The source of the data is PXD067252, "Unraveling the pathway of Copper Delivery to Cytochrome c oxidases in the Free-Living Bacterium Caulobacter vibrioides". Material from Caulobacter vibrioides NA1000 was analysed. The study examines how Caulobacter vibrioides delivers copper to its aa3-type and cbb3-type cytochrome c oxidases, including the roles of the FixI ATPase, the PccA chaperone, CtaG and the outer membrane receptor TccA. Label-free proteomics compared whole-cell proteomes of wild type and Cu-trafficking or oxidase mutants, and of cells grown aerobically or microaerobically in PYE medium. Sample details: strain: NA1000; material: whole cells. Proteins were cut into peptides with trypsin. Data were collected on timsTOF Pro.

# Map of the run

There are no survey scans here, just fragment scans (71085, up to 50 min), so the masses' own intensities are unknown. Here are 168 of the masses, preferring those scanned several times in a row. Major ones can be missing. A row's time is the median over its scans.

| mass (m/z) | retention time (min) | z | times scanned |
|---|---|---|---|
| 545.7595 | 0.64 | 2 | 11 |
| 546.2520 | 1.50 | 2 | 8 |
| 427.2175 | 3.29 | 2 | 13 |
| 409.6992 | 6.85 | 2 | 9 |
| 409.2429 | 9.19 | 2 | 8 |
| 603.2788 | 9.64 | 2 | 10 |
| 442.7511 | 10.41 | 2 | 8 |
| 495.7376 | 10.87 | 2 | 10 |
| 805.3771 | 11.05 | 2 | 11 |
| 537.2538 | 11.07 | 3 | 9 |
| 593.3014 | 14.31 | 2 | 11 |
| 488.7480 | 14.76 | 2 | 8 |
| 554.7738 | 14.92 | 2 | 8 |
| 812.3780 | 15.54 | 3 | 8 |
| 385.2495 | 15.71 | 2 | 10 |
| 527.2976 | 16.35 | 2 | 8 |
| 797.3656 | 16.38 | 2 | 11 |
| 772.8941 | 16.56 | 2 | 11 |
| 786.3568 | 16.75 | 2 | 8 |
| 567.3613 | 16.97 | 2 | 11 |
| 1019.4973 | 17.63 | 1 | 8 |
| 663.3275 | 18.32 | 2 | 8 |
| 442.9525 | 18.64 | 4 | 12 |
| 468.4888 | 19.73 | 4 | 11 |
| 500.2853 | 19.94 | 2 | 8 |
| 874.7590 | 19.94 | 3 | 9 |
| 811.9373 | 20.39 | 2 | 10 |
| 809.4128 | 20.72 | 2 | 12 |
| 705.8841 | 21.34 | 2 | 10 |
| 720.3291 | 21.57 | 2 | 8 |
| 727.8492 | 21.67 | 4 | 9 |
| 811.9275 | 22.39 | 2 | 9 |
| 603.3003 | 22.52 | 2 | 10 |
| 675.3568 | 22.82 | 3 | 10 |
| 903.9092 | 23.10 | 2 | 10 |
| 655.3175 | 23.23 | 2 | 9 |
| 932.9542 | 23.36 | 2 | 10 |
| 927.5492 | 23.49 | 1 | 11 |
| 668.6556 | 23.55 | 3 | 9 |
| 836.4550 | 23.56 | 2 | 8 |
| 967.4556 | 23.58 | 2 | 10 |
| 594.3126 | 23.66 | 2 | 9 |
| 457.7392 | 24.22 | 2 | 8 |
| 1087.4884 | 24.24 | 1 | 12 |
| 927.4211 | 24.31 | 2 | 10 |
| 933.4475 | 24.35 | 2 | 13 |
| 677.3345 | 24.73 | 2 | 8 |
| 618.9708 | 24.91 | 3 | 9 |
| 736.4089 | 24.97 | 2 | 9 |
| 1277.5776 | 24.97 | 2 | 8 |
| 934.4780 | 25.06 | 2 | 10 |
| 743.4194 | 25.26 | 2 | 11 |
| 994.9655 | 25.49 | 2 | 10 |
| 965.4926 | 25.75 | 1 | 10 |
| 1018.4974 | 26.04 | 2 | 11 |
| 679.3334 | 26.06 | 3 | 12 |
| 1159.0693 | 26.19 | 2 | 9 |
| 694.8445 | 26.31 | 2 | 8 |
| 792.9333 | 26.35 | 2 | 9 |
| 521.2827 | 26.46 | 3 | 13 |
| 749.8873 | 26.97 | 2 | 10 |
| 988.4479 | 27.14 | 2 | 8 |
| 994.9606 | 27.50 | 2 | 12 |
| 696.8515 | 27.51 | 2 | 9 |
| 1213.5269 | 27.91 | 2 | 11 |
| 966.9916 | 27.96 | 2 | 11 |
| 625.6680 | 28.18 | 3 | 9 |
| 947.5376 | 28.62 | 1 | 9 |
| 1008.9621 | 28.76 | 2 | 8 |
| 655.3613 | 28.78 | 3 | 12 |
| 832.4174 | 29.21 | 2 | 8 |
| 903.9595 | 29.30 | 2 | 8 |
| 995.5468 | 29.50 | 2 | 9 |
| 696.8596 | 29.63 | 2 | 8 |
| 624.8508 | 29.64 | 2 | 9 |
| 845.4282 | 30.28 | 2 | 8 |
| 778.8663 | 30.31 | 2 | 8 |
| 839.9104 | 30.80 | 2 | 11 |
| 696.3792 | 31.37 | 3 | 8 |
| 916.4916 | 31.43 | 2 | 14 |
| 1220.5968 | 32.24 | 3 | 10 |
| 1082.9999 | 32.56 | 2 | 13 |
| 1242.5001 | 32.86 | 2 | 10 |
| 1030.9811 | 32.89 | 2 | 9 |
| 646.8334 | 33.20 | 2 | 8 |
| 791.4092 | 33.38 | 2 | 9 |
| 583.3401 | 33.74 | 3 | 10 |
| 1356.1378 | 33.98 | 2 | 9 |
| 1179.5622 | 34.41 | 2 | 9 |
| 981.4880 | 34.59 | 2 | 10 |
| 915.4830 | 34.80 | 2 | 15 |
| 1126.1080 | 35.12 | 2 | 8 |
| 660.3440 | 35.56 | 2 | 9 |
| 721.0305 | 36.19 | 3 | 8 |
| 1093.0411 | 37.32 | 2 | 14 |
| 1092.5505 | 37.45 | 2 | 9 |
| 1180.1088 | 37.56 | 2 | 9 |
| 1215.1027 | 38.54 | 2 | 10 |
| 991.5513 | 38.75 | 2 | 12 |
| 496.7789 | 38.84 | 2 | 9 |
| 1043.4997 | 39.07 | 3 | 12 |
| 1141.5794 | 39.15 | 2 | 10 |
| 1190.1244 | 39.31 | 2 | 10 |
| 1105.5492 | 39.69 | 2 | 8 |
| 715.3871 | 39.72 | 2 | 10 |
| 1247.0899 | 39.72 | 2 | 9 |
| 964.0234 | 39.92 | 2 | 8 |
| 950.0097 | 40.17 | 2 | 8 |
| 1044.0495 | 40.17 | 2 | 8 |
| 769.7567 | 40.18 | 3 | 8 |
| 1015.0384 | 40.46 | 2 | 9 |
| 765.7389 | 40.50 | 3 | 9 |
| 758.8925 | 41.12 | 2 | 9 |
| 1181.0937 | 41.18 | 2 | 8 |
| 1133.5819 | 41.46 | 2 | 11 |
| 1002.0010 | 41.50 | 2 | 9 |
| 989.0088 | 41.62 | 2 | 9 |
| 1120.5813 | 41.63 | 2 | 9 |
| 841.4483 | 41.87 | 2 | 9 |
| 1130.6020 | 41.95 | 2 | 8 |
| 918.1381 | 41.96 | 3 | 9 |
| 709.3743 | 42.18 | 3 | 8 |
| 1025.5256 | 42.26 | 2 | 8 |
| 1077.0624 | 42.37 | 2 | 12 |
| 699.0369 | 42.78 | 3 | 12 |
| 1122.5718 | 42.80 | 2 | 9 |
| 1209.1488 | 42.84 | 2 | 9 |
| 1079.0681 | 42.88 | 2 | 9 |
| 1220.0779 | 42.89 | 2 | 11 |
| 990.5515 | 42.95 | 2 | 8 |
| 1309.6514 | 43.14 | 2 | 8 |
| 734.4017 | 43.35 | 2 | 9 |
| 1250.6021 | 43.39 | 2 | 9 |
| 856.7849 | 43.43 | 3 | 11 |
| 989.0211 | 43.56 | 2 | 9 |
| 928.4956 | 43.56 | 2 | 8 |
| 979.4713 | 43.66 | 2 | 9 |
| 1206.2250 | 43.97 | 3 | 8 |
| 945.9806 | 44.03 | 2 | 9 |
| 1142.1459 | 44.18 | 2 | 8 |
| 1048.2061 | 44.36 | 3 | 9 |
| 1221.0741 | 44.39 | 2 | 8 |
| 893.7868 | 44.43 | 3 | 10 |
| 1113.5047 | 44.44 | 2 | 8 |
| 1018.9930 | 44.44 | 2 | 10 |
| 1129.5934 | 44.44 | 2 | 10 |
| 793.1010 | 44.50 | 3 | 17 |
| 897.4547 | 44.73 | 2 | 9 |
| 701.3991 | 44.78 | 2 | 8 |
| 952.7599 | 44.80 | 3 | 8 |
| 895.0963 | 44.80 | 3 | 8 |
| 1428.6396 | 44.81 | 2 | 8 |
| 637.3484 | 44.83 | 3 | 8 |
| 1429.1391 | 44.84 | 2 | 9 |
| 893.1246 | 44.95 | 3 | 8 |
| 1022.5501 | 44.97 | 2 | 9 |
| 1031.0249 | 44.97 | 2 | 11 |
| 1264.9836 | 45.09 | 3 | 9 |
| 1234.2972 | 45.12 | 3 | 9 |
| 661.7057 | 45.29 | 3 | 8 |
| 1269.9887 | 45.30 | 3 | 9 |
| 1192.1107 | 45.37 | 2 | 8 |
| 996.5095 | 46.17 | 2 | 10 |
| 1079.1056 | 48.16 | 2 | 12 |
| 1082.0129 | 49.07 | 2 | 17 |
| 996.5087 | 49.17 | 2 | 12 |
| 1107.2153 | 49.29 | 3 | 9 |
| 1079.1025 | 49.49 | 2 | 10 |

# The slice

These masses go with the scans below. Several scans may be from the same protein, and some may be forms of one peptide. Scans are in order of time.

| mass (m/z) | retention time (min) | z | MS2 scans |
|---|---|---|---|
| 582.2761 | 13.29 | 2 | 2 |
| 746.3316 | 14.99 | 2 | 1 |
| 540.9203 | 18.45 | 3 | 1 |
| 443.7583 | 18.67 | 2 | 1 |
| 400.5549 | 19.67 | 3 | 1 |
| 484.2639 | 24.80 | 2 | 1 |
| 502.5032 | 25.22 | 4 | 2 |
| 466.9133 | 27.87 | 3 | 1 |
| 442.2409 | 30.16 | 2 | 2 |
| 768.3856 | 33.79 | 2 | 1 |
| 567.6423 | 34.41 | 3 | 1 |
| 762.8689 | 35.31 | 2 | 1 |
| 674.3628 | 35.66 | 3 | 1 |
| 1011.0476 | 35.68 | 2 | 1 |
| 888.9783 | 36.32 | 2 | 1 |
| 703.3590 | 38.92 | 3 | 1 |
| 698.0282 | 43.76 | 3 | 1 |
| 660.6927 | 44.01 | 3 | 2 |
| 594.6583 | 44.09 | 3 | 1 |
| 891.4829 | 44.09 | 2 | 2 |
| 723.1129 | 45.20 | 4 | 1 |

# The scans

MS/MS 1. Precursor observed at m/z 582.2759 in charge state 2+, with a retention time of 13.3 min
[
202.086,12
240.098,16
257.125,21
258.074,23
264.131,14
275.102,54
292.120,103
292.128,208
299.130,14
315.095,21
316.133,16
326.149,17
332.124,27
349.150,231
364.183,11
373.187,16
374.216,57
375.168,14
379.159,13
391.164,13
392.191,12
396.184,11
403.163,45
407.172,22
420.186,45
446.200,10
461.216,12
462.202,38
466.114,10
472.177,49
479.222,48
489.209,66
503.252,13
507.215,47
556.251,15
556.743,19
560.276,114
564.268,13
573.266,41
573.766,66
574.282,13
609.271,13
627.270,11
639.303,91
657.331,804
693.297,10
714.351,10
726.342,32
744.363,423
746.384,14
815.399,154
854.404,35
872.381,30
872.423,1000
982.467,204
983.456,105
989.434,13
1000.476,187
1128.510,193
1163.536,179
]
Candidate sequences: {"YQGASPGEQAR": "99%"}
From: ABC transporter ATP-binding protein (CCNA_02173, A0A0H3C9Q6)
Peak assignments: 257.13 -> int(QGA), 264.13 -> a2, 275.10 -> b2-17, 292.13 -> b2, 332.12 -> b3-17, 349.15 -> b3, 374.22 -> y3, 392.19 -> a4, 403.16 -> b4-17, 420.19 -> b4, 479.22 -> a5, 489.21 -> b5-18, 503.25 -> y4, 507.22 -> b5, 560.28 -> y5, 573.27 -> precursor-18(2+), 573.77 -> precursor-17(2+), 657.33 -> y6, 726.34 -> y7-18, 744.36 -> y7, 815.40 -> y8, 854.40 -> y9-18, 872.42 -> y9, 982.47 -> y10-18, 983.46 -> y10-17, 989.43 -> b10, 1000.48 -> y10, 1163.54 -> precursor

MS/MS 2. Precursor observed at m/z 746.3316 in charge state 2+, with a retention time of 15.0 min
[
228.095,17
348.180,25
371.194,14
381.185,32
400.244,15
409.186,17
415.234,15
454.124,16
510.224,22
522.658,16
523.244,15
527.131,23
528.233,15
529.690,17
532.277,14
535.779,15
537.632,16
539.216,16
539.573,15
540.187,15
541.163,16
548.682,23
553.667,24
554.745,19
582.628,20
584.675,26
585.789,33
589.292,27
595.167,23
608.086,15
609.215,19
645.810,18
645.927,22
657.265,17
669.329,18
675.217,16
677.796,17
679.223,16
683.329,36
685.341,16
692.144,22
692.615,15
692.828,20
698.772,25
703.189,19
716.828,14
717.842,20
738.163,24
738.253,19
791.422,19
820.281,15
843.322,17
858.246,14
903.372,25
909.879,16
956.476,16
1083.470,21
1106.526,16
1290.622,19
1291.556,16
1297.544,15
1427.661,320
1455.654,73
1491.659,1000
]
Candidate sequences: {"HGDVTM[Oxidation]VM[Oxidation]GPSGSGK": "90%"}
From: ABC transporter ATP-binding protein (CCNA_02173, A0A0H3C9Q6)
Peak assignments: 381.19 -> a4, 409.19 -> b4, 510.22 -> b5, 532.28 -> y6, 589.29 -> y7, 657.27 -> b6, 677.80 -> y14(2+), 903.37 -> b8, 1083.47 -> y11, 1491.66 -> precursor

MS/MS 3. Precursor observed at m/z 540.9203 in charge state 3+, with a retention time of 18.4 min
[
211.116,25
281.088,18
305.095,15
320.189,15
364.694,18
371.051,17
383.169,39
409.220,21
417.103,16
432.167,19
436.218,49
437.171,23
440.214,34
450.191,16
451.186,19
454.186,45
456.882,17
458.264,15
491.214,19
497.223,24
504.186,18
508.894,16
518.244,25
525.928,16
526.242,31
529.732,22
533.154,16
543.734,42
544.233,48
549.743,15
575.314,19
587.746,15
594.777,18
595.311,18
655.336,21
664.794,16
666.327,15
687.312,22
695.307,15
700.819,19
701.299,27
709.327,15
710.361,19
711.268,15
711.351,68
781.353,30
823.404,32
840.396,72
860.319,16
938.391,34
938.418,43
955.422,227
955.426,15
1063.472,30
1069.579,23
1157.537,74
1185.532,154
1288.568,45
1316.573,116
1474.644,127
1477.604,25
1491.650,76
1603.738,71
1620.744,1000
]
Candidate sequences: {"ARPDRDEDMVMTGK": "99%"}
From: Xanthine dehydrogenase large subunit (CCNA_02701, A0A0H3CAI4)
Peak assignments: 211.12 -> b2-17, 436.22 -> y4, 543.73 -> b9(2+), 544.23 -> b9(2+) iso1, 666.33 -> y6, 711.35 -> b6, 781.35 -> y7, 840.40 -> b7, 938.39 -> b8-17, 955.42 -> b8, 1157.54 -> a10, 1185.53 -> b10, 1288.57 -> a11, 1316.57 -> b11, 1474.64 -> b13, 1620.74 -> precursor

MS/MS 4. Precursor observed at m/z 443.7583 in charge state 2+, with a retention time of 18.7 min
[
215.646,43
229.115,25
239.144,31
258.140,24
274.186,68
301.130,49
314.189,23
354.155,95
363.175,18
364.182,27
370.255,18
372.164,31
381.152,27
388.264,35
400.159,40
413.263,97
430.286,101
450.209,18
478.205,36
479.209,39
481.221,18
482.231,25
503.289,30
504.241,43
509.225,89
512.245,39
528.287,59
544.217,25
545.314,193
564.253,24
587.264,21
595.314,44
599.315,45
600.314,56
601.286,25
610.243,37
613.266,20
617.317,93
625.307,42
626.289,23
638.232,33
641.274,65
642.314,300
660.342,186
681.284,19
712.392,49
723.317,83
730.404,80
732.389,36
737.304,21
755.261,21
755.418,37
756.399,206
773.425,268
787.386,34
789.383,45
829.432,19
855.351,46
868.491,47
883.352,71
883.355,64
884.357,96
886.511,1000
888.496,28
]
Candidate sequences: {"ILDDVRR": "98%"}
From: ABC transporter ATP-binding protein (CCNA_02173, A0A0H3C9Q6)
Peak assignments: 314.19 -> y2-17, 413.26 -> y3-17, 430.29 -> y3, 528.29 -> y4-17, 545.31 -> y4, 660.34 -> y5, 712.39 -> b6, 755.42 -> y6-18, 756.40 -> y6-17, 773.43 -> y6, 886.51 -> precursor

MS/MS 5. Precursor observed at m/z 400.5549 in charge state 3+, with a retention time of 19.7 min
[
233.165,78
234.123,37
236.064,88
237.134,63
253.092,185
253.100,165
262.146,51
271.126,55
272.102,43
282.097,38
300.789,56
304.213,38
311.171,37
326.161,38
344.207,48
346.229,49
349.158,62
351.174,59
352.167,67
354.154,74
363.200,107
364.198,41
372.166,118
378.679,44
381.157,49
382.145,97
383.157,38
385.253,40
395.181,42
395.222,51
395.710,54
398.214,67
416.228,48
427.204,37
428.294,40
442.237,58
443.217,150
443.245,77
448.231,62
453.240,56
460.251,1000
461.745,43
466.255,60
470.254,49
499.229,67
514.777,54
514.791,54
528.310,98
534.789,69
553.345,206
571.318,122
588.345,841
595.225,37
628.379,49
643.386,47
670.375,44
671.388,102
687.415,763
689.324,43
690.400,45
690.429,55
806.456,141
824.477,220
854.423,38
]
Candidate sequences: {"LFDHVKPTSR": "99%"}
From: methylmalonate-semialdehyde dehydrogenase (CoA acylating) (iolA, A0A0H3C960)
Peak assignments: 233.17 -> a2, 237.13 -> int(HV), 253.09 -> int(DH), 262.15 -> y2, 344.21 -> y6(2+), 363.20 -> y3, 442.24 -> y4-18, 443.22 -> y4-17, 460.25 -> y4, 461.75 -> y8-17(2+), 470.25 -> y8(2+), 499.23 -> int(FDHV), 534.79 -> y9-18(2+), 571.32 -> y5-17, 588.35 -> y5, 687.42 -> y6, 806.46 -> y7-18, 824.48 -> y7

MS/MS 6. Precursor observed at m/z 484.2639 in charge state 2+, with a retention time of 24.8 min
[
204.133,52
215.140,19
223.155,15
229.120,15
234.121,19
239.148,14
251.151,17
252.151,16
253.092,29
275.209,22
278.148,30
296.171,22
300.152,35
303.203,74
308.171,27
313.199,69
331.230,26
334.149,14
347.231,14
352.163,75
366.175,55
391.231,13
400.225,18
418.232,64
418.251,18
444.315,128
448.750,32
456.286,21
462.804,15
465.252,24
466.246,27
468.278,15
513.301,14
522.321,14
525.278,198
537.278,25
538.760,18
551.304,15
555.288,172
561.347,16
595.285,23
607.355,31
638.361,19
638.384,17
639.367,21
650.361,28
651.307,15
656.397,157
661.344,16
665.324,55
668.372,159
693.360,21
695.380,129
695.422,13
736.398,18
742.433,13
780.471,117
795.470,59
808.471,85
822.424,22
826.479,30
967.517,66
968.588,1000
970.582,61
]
Candidate sequences: {"ADILHDVGK": "99%"}
From: Xanthine dehydrogenase large subunit (CCNA_02701, A0A0H3CAI4)
Peak assignments: 204.13 -> y2, 278.15 -> y5(2+), 300.15 -> b3, 303.20 -> y3, 352.16 -> int(HDV), 366.18 -> int(LHD), 391.23 -> y7(2+), 400.23 -> y4-18, 418.23 -> y4, 448.75 -> y8(2+), 537.28 -> y5-18, 555.29 -> y5, 650.36 -> y6-18, 665.32 -> b6, 668.37 -> y6, 967.52 -> precursor

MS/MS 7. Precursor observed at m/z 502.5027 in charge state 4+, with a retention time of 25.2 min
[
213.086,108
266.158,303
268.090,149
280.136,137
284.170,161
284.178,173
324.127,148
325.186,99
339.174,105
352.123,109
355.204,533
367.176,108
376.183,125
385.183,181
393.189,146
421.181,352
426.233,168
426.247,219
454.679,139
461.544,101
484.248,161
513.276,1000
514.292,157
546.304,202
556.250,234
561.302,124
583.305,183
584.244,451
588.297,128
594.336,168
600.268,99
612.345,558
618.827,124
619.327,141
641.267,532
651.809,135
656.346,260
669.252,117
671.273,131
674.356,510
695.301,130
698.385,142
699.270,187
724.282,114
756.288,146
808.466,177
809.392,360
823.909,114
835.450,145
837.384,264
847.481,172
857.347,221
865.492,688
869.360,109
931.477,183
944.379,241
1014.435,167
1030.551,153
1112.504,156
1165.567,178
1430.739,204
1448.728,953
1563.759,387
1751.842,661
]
Candidate sequences: {"VGVSTDPDAHYGPVVSAAHK": "99%"}
From: methylmalonate-semialdehyde dehydrogenase (CoA acylating) (iolA, A0A0H3C960)
Peak assignments: 213.09 -> int(DP), 266.16 -> y2-18, 284.17 -> y2, 324.13 -> int(DAH), 325.19 -> b4-18, 355.20 -> y3, 421.18 -> int(PDAH), 426.23 -> b5-18, 426.25 -> y4, 513.28 -> y5, 583.31 -> y11(2+), 584.24 -> int(PDAHY), 594.34 -> y6-18, 600.27 -> b12(2+), 612.35 -> y6, 618.83 -> y12(2+), 619.33 -> y12(2+) iso1, 641.27 -> int(PDAHYG), 808.47 -> y8, 823.91 -> y16-18(2+), 847.48 -> y9-18, 865.49 -> y9, 1430.74 -> y14-18, 1448.73 -> y14, 1563.76 -> y15, 1751.84 -> y17

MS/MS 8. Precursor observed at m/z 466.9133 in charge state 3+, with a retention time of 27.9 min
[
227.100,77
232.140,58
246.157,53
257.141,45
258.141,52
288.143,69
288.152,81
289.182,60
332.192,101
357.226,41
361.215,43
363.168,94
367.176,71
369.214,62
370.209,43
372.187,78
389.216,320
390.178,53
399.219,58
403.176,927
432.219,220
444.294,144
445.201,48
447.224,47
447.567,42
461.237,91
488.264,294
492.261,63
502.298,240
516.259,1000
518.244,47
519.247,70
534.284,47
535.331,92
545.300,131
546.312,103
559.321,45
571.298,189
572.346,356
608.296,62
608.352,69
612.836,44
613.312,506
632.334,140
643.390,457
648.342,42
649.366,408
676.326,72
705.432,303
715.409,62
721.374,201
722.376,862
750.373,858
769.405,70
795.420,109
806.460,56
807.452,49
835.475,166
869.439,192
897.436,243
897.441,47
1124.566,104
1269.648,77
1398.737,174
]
Candidate sequences: {"MRDIPHFIGGQK": "99%"}
From: methylmalonate-semialdehyde dehydrogenase (CoA acylating) (iolA, A0A0H3C960)
Peak assignments: 288.15 -> b2, 332.19 -> y3, 367.18 -> b6-17(2+), 372.19 -> y4-17, 389.22 -> y4, 403.18 -> b3, 461.24 -> precursor-17(3+), 488.26 -> a4, 502.30 -> y5, 516.26 -> b4, 613.31 -> b5, 632.33 -> y6-17, 649.37 -> y6, 722.38 -> a6, 750.37 -> b6, 769.41 -> y7-17, 869.44 -> a7, 897.44 -> b7, 1124.57 -> b10, 1398.74 -> precursor

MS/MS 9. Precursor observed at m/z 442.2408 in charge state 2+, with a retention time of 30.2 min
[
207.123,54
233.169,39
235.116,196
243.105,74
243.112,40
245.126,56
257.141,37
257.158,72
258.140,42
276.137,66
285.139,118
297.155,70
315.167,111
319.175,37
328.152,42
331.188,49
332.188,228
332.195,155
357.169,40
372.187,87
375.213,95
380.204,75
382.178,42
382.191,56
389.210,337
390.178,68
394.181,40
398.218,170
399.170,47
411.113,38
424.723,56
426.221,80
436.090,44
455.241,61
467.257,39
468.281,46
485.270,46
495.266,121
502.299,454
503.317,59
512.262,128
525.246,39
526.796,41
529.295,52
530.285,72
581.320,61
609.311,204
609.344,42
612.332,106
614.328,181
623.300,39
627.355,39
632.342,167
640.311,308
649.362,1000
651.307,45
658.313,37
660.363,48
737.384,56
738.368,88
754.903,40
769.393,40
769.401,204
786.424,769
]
Against scan 8, this peptide measures about 515.25 Da lighter. Shared peaks include that scan's y3, y4, y5 and y6. Moved by the same mass: that scan's b6 to 235.12 (b2 here), b7 to 382.19 (b3 here), b10 to 609.31 (b6 here).
Candidate sequences: {"PHFIGGQK": "99%"}
From: methylmalonate-semialdehyde dehydrogenase (CoA acylating) (iolA, A0A0H3C960)
Peak assignments: 207.12 -> a2, 235.12 -> b2, 257.16 -> y2-18, 258.14 -> y2-17, 315.17 -> y3-17, 332.20 -> y3, 372.19 -> y4-17, 382.19 -> b3, 389.21 -> y4, 398.22 -> int(HFI), 455.24 -> int(HFIG), 485.27 -> y5-17, 495.27 -> b4, 502.30 -> y5, 581.32 -> a6, 609.31 -> b6, 632.34 -> y6-17, 649.36 -> y6, 737.38 -> b7, 769.40 -> y7-17, 786.42 -> y7

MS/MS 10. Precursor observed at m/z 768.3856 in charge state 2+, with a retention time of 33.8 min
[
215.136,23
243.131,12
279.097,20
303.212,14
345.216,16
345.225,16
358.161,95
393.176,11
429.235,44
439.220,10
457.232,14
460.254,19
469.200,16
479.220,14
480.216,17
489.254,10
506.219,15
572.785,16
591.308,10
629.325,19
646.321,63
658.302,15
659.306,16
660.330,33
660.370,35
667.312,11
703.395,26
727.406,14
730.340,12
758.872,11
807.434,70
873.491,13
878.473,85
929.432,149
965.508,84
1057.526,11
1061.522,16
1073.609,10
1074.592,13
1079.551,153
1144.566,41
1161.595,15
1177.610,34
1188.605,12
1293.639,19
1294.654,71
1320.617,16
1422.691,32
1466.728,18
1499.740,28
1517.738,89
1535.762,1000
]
Candidate sequences: {"LEDVNSAFDELKR": "99%"}
From: NAD/mycothiol-dependent formaldehyde dehydrogenase (CCNA_03124, A0A0H3CBH0)
Peak assignments: 215.14 -> a2, 243.13 -> b2, 303.21 -> y2, 358.16 -> b3, 429.24 -> a4, 439.22 -> b4-18, 457.23 -> b4, 658.30 -> b6, 660.37 -> y5, 807.43 -> y6, 878.47 -> y7, 965.51 -> y8, 1061.52 -> y9-18, 1079.55 -> y9, 1161.60 -> y10-17, 1293.64 -> y11, 1422.69 -> y12, 1535.76 -> precursor

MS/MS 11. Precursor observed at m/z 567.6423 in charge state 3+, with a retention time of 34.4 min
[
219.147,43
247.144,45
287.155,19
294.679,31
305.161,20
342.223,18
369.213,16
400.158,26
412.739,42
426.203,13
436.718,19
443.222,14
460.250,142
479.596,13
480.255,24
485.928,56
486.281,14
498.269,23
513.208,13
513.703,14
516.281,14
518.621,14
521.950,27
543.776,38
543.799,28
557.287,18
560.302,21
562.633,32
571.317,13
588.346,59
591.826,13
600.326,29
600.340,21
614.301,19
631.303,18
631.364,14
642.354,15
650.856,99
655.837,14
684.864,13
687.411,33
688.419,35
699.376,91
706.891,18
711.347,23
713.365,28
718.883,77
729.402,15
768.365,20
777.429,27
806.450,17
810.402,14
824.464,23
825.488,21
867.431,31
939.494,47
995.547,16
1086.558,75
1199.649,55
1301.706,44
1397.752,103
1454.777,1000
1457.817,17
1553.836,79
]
Relative to scan 5, this peptide measures about 501.26 Da heavier. Shared peaks include that scan's y4, y5, y6 and y7.
Candidate sequences: {"FVGPTLFDHVKPTSR": "99%"}
From: methylmalonate-semialdehyde dehydrogenase (CoA acylating) (iolA, A0A0H3C960)
Peak assignments: 219.15 -> a2, 247.14 -> b2, 294.68 -> y5(2+), 369.21 -> int(GPTL), 400.16 -> int(FDH), 412.74 -> y7(2+), 443.22 -> y4-17, 460.25 -> y4, 480.26 -> int(DHVK), 518.62 -> y14(3+), 557.29 -> b10(2+), 571.32 -> y5-17, 588.35 -> y5, 600.33 -> y10(2+), 650.86 -> y11(2+), 687.41 -> y6, 699.38 -> y12(2+), 711.35 -> int(PTLFDH), 718.88 -> y13-18(2+), 777.43 -> y14(2+), 806.45 -> y7-18, 824.46 -> y7, 939.49 -> y8, 1086.56 -> y9, 1199.65 -> y10, 1397.75 -> y12, 1454.78 -> y13, 1553.84 -> y14

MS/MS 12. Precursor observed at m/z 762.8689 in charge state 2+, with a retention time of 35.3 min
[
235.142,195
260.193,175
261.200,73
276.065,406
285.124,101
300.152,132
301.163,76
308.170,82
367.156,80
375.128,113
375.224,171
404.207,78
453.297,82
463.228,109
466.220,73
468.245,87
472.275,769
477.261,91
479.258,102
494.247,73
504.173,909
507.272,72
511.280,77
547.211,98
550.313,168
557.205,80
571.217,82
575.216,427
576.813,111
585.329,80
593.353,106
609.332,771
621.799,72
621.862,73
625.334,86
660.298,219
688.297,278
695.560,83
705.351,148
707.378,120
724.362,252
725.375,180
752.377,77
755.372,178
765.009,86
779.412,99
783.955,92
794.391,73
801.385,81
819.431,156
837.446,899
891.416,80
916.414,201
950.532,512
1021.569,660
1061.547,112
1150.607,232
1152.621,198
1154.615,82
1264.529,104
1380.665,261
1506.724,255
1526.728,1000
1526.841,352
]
Candidate sequences: {"DC[Carbamidomethyl]VEAILDHPDIK": "99%"}
From: methylmalonate-semialdehyde dehydrogenase (CoA acylating) (iolA, A0A0H3C960)
Peak assignments: 260.19 -> y2, 276.07 -> b2, 375.13 -> b3, 375.22 -> y3, 463.23 -> int(LDHP), 472.28 -> y4, 479.26 -> int(ILDH), 504.17 -> b4, 511.28 -> y9(2+), 557.21 -> b5-18, 575.22 -> b5, 609.33 -> y5, 625.33 -> y11(2+), 660.30 -> a6, 688.30 -> b6, 705.35 -> y12(2+), 724.36 -> y6, 801.39 -> b7, 819.43 -> y7-18, 837.45 -> y7, 916.41 -> b8, 950.53 -> y8, 1021.57 -> y9, 1150.61 -> y10

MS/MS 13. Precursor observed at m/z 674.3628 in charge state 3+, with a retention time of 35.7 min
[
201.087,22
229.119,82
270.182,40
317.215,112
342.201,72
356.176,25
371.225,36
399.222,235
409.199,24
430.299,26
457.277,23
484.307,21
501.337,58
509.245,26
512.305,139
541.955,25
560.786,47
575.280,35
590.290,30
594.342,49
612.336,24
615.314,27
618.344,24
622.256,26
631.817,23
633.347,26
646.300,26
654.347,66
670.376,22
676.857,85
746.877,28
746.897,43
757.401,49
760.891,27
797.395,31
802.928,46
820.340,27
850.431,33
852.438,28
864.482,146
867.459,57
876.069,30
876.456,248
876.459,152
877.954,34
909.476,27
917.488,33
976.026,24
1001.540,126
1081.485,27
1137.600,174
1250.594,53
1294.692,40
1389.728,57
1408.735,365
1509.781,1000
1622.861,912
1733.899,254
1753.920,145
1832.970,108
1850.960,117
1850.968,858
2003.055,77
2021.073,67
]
Candidate sequences: {"AVVELTGGGVHHSFEAIGLK": "99%"}
From: NAD/mycothiol-dependent formaldehyde dehydrogenase (CCNA_03124, A0A0H3CBH0)
Peak assignments: 201.09 -> int(EA), 229.12 -> int(VE), 270.18 -> b3, 317.22 -> y3, 342.20 -> int(VEL), 399.22 -> b4, 430.30 -> y4, 484.31 -> y5-17, 501.34 -> y5, 512.31 -> b5, 670.38 -> b7, 746.88 -> y15-17(2+), 760.89 -> b15(2+), 802.93 -> y16-18(2+), 864.48 -> y8, 867.46 -> y17-18(2+), 876.46 -> y17(2+), 917.49 -> y18-17(2+), 1001.54 -> y9, 1294.69 -> y12, 1408.74 -> y14, 1509.78 -> y15, 1622.86 -> y16, 1733.90 -> y17-18, 1832.97 -> y18-18, 1850.97 -> y18, 2021.07 -> precursor

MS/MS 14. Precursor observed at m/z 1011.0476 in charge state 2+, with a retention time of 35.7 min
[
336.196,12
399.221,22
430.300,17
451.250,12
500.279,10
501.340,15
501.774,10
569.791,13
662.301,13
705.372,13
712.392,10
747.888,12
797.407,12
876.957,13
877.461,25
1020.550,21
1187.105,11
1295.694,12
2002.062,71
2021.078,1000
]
Same neutral mass as scan 13, in a different charge state and at about the same time. The peaks in common include that scan's b4, y4 and y5.
Candidate sequences: {"AVVELTGGGVHHSFEAIGLK": "60%", "something unlisted": "40%"}
From: NAD/mycothiol-dependent formaldehyde dehydrogenase (CCNA_03124, A0A0H3CBH0), if the peptide is right
Peak assignments: 399.22 -> b4, 430.30 -> y4, 501.34 -> y5, 501.77 -> b11-18(2+), 1020.55 -> b11, 2021.08 -> precursor

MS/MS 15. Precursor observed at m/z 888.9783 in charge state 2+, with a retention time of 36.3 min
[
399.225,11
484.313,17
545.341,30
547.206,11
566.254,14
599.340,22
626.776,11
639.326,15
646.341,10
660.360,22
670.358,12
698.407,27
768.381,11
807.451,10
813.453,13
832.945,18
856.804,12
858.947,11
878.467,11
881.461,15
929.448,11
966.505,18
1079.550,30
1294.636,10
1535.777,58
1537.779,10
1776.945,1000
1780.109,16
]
Compared with scan 10, the neutral mass is about 241.19 Da heavier. Recurring here: scan 10's y5, y6, y7 and y9. Moved by the same mass: that scan's b2 to 484.31 (b4 here), b3 to 599.34 (b5 here), b4 to 698.41 (b6 here).
Candidate sequences: {"IKLEDVNSAFDELKR": "99%"}
From: NAD/mycothiol-dependent formaldehyde dehydrogenase (CCNA_03124, A0A0H3CBH0)
Peak assignments: 484.31 -> b4, 545.34 -> y4, 599.34 -> b5, 660.36 -> y5, 698.41 -> b6, 768.38 -> y13(2+), 807.45 -> y6, 878.47 -> y7, 881.46 -> b8-18, 1079.55 -> y9, 1535.78 -> y13, 1776.95 -> precursor

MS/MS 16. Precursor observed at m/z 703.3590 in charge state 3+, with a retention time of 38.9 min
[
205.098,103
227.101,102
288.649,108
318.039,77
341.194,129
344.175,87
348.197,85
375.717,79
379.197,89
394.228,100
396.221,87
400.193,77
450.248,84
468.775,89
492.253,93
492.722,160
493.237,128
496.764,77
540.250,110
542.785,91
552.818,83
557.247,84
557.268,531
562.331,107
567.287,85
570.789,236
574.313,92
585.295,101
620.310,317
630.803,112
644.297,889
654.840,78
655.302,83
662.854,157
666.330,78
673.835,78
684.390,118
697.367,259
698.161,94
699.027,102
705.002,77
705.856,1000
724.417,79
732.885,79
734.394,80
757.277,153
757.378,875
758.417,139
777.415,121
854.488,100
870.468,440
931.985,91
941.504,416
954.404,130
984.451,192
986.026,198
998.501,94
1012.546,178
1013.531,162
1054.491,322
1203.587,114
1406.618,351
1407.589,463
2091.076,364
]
Candidate sequences: {"LLEVHM[Oxidation]DELAALLSSEHGK": "90%"}
From: methylmalonate-semialdehyde dehydrogenase (CoA acylating) (iolA, A0A0H3C960)
Peak assignments: 341.19 -> y3, 379.20 -> y7(2+), 540.25 -> y5-17, 557.27 -> y5, 644.30 -> y6, 697.37 -> precursor-18(3+), 732.89 -> b13(2+), 757.38 -> y7, 870.47 -> y8, 941.50 -> y9, 1012.55 -> y10

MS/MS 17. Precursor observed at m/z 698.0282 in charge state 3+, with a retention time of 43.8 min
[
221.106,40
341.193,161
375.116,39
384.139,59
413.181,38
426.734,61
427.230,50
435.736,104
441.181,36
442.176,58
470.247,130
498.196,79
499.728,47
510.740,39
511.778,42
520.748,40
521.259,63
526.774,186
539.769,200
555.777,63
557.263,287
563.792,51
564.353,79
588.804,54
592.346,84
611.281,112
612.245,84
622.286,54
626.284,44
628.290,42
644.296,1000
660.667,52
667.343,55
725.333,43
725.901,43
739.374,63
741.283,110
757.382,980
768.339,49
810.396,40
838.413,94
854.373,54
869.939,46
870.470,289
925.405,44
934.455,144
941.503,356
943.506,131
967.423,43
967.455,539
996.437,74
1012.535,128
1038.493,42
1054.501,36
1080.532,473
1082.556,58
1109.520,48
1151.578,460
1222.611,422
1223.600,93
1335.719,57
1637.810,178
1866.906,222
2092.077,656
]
Compared with scan 16, this peptide measures about 15.99 Da lighter. Shared peaks include that scan's y3, y5, y6, y7, y8, y9 and y10.
Candidate sequences: {"LLEVHMDELAALLSSEHGK": "99%"}
From: methylmalonate-semialdehyde dehydrogenase (CoA acylating) (iolA, A0A0H3C960)
Peak assignments: 341.19 -> y3, 426.73 -> y8-18(2+), 427.23 -> y8-17(2+), 435.74 -> y8(2+), 557.26 -> y5, 564.35 -> a5, 592.35 -> b5, 626.28 -> y6-18, 644.30 -> y6, 739.37 -> y7-18, 757.38 -> y7, 810.40 -> y15-18(2+), 838.41 -> b7, 870.47 -> y8, 941.50 -> y9, 967.46 -> b8, 1012.54 -> y10, 1080.53 -> b9, 1151.58 -> b10, 1222.61 -> b11, 1335.72 -> b12, 1637.81 -> y15, 2092.08 -> precursor

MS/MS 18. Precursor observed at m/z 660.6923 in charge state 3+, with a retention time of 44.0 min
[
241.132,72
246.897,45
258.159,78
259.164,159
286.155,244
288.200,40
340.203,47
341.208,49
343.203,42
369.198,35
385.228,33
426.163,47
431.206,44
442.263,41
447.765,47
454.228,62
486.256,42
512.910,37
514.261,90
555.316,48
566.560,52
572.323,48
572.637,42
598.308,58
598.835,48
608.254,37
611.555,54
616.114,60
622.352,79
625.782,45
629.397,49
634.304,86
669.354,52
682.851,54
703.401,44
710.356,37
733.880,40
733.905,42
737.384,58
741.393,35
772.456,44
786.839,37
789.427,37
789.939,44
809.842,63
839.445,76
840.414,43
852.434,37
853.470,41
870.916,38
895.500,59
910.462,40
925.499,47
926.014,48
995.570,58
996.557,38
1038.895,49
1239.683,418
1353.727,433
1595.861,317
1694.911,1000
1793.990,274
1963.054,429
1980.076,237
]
Candidate sequences: {"WVVELNPFTHQVELLR": "99%"}
From: ABC-type polysaccharide/polyol phosphate export system, permease component (CCNA_00671, A0A0H3C603)
Peak assignments: 258.16 -> a2, 286.16 -> b2, 288.20 -> y2, 385.23 -> b3, 447.77 -> y7(2+), 454.23 -> int(ELNP), 514.26 -> b4, 629.40 -> y5, 733.91 -> y12(2+), 741.39 -> b6, 789.43 -> y13-18(2+), 839.45 -> y14-17(2+), 995.57 -> y8, 1239.68 -> y10, 1353.73 -> y11, 1595.86 -> y13, 1694.91 -> y14, 1793.99 -> y15, 1980.08 -> precursor

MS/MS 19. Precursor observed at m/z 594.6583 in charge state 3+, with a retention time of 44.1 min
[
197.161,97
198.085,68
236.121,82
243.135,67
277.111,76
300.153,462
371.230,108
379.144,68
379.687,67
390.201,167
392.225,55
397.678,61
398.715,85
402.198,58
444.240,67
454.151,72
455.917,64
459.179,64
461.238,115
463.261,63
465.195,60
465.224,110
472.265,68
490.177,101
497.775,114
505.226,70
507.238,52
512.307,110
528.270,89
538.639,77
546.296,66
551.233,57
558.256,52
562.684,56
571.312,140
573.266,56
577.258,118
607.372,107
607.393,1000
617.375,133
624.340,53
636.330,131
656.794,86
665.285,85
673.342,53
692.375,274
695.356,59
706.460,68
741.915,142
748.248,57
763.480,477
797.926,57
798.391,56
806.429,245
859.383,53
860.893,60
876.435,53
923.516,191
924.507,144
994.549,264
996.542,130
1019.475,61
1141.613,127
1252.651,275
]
Candidate sequences: {"GLEVIEFAC[Carbamidomethyl]GVPHLLK": "99%"}
From: methylmalonate-semialdehyde dehydrogenase (CoA acylating) (iolA, A0A0H3C960)
Peak assignments: 243.14 -> int(LE), 300.15 -> b3, 379.14 -> int(FAC[Carbamidomethyl]), 390.20 -> int(IEF), 461.24 -> int(IEFA), 497.78 -> y9(2+), 512.31 -> b5, 571.31 -> y10(2+), 607.39 -> y5, 692.38 -> y12(2+), 706.46 -> y6, 741.92 -> y13(2+), 763.48 -> y7, 797.93 -> y14-17(2+), 806.43 -> y14(2+), 923.52 -> y8, 994.55 -> y9, 1019.48 -> b9, 1141.61 -> y10, 1252.65 -> y11-18

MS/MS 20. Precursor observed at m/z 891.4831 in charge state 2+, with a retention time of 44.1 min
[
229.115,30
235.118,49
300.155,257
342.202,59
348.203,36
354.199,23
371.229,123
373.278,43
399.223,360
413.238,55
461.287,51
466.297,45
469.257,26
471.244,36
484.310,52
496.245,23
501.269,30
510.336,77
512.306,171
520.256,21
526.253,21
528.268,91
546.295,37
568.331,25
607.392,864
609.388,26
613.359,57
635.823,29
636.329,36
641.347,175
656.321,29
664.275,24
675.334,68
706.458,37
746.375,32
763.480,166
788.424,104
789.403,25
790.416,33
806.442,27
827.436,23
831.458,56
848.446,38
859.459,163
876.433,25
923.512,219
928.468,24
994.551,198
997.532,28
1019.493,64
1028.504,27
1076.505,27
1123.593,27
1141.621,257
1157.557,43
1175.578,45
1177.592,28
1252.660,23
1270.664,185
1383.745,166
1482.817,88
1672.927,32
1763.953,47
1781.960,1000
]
The same neutral mass as scan 19, in a different charge state and at about the same time. The peaks in common include scan 19's b9, y5, y6, y7, y8, y9, y10 and y14(2+).
Candidate sequences: {"GLEVIEFAC[Carbamidomethyl]GVPHLLK": "99%"}
From: methylmalonate-semialdehyde dehydrogenase (CoA acylating) (iolA, A0A0H3C960)
Peak assignments: 235.12 -> int(PH), 300.16 -> b3, 342.20 -> int(LEV), 348.20 -> int(PHL), 371.23 -> a4, 373.28 -> y3, 399.22 -> b4, 461.29 -> int(PHLL), 471.24 -> int(EVIE), 484.31 -> a5, 510.34 -> y4, 512.31 -> b5, 607.39 -> y5, 613.36 -> a6, 635.82 -> y11(2+), 636.33 -> y11(2+) iso1, 641.35 -> b6, 706.46 -> y6, 763.48 -> y7, 788.42 -> b7, 806.44 -> y14(2+), 831.46 -> a8, 859.46 -> b8, 923.51 -> y8, 994.55 -> y9, 1019.49 -> b9, 1076.51 -> b10, 1141.62 -> y10, 1157.56 -> b11-18, 1175.58 -> b11, 1252.66 -> y11-18, 1270.66 -> y11, 1383.75 -> y12, 1482.82 -> y13, 1781.96 -> precursor

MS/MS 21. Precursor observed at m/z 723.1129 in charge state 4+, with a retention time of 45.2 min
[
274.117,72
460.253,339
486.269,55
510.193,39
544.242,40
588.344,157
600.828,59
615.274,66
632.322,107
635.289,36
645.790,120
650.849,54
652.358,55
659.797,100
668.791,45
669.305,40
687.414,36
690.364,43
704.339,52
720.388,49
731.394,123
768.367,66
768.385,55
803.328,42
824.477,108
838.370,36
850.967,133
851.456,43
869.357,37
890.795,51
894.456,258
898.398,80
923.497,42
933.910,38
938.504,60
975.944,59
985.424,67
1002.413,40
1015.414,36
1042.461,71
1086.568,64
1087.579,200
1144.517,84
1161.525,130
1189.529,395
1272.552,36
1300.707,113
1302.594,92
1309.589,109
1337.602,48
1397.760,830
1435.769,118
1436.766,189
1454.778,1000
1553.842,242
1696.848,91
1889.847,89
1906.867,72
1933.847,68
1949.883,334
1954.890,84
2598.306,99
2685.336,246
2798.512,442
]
Relative to scan 11, this peptide measures about 1188.52 Da heavier. Shared peaks include scan 11's y5, y6, y7, y9, y11(2+), y12, y13 and y14.
Candidate sequences: {"GFSLQGHEEGFFVGPTLFDHVKPTSR": "99%"}
From: methylmalonate-semialdehyde dehydrogenase (CoA acylating) (iolA, A0A0H3C960)
Peak assignments: 274.12 -> b3-18, 460.25 -> y4, 588.34 -> y5, 650.85 -> y11(2+), 659.80 -> b12-18(2+), 668.79 -> b12(2+), 687.41 -> y6, 690.36 -> y12-18(2+), 824.48 -> y7, 838.37 -> b8-18, 850.97 -> y15(2+), 985.42 -> b9, 1042.46 -> b10, 1086.57 -> y9, 1161.53 -> a11, 1189.53 -> b11, 1300.71 -> y11, 1397.76 -> y12, 1436.77 -> y13-18, 1454.78 -> y13, 1553.84 -> y14, 2598.31 -> y23, 2685.34 -> y24

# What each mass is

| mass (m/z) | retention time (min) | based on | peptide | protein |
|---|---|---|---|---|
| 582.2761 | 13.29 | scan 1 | YQGASPGEQAR | ABC transporter ATP-binding protein (A0A0H3C9Q6) |
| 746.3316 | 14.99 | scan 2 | HGDVTM[Oxidation]VM[Oxidation]GPSGSGK | ABC transporter ATP-binding protein (A0A0H3C9Q6) |
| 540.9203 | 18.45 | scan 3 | ARPDRDEDMVMTGK | Xanthine dehydrogenase large subunit (A0A0H3CAI4) |
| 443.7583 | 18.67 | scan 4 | ILDDVRR | ABC transporter ATP-binding protein (A0A0H3C9Q6) |
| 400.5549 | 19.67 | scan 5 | LFDHVKPTSR | iolA |
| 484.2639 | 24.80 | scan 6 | ADILHDVGK | Xanthine dehydrogenase large subunit (A0A0H3CAI4) |
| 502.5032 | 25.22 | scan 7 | VGVSTDPDAHYGPVVSAAHK | iolA |
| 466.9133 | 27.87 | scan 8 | MRDIPHFIGGQK | iolA |
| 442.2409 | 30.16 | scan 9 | PHFIGGQK | iolA |
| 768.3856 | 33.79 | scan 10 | LEDVNSAFDELKR | NAD/mycothiol-dependent formaldehyde dehydrogenase (A0A0H3CBH0) |
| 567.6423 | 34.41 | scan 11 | FVGPTLFDHVKPTSR | iolA |
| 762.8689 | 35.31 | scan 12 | DC[Carbamidomethyl]VEAILDHPDIK | iolA |
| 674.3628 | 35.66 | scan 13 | AVVELTGGGVHHSFEAIGLK | NAD/mycothiol-dependent formaldehyde dehydrogenase (A0A0H3CBH0) |
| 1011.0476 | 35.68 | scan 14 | AVVELTGGGVHHSFEAIGLK (uncertain) | NAD/mycothiol-dependent formaldehyde dehydrogenase (A0A0H3CBH0), if the peptide is right |
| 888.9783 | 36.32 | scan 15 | IKLEDVNSAFDELKR | NAD/mycothiol-dependent formaldehyde dehydrogenase (A0A0H3CBH0) |
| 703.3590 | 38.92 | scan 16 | LLEVHM[Oxidation]DELAALLSSEHGK | iolA |
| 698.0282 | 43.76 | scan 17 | LLEVHMDELAALLSSEHGK | iolA |
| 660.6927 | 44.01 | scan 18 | WVVELNPFTHQVELLR | ABC-type polysaccharide/polyol phosphate export system, permease component (A0A0H3C603) |
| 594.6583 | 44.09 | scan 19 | GLEVIEFAC[Carbamidomethyl]GVPHLLK | iolA |
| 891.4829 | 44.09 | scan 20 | GLEVIEFAC[Carbamidomethyl]GVPHLLK | iolA |
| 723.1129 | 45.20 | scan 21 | GFSLQGHEEGFFVGPTLFDHVKPTSR | iolA |

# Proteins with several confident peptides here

- Scans 1, 2 and 4: 3 peptides of ABC transporter ATP-binding protein (CCNA_02173, A0A0H3C9Q6). These scans cover residues 42-56, 123-133 and 232-238 of its 249 residues.
- Scans 3 and 6: 2 peptides of Xanthine dehydrogenase large subunit (CCNA_02701, A0A0H3CAI4). These scans cover residues 269-282 and 641-649 of its 779 residues.
- Scans 5, 7, 8, 9, 11, 12, 16, 17, 19, 20 and 21: 9 peptides of methylmalonate-semialdehyde dehydrogenase (CoA acylating) (iolA, A0A0H3C960). These scans cover residues 2-13, 76-94, 106-121, 208-220, 312-331 and 354-379 of its 500 residues.
- Scans 10, 13 and 15: 3 peptides of NAD/mycothiol-dependent formaldehyde dehydrogenase (CCNA_03124, A0A0H3CBH0). These scans cover residues 245-264 and 341-355 of its 366 residues. Scan 14 may belong here too.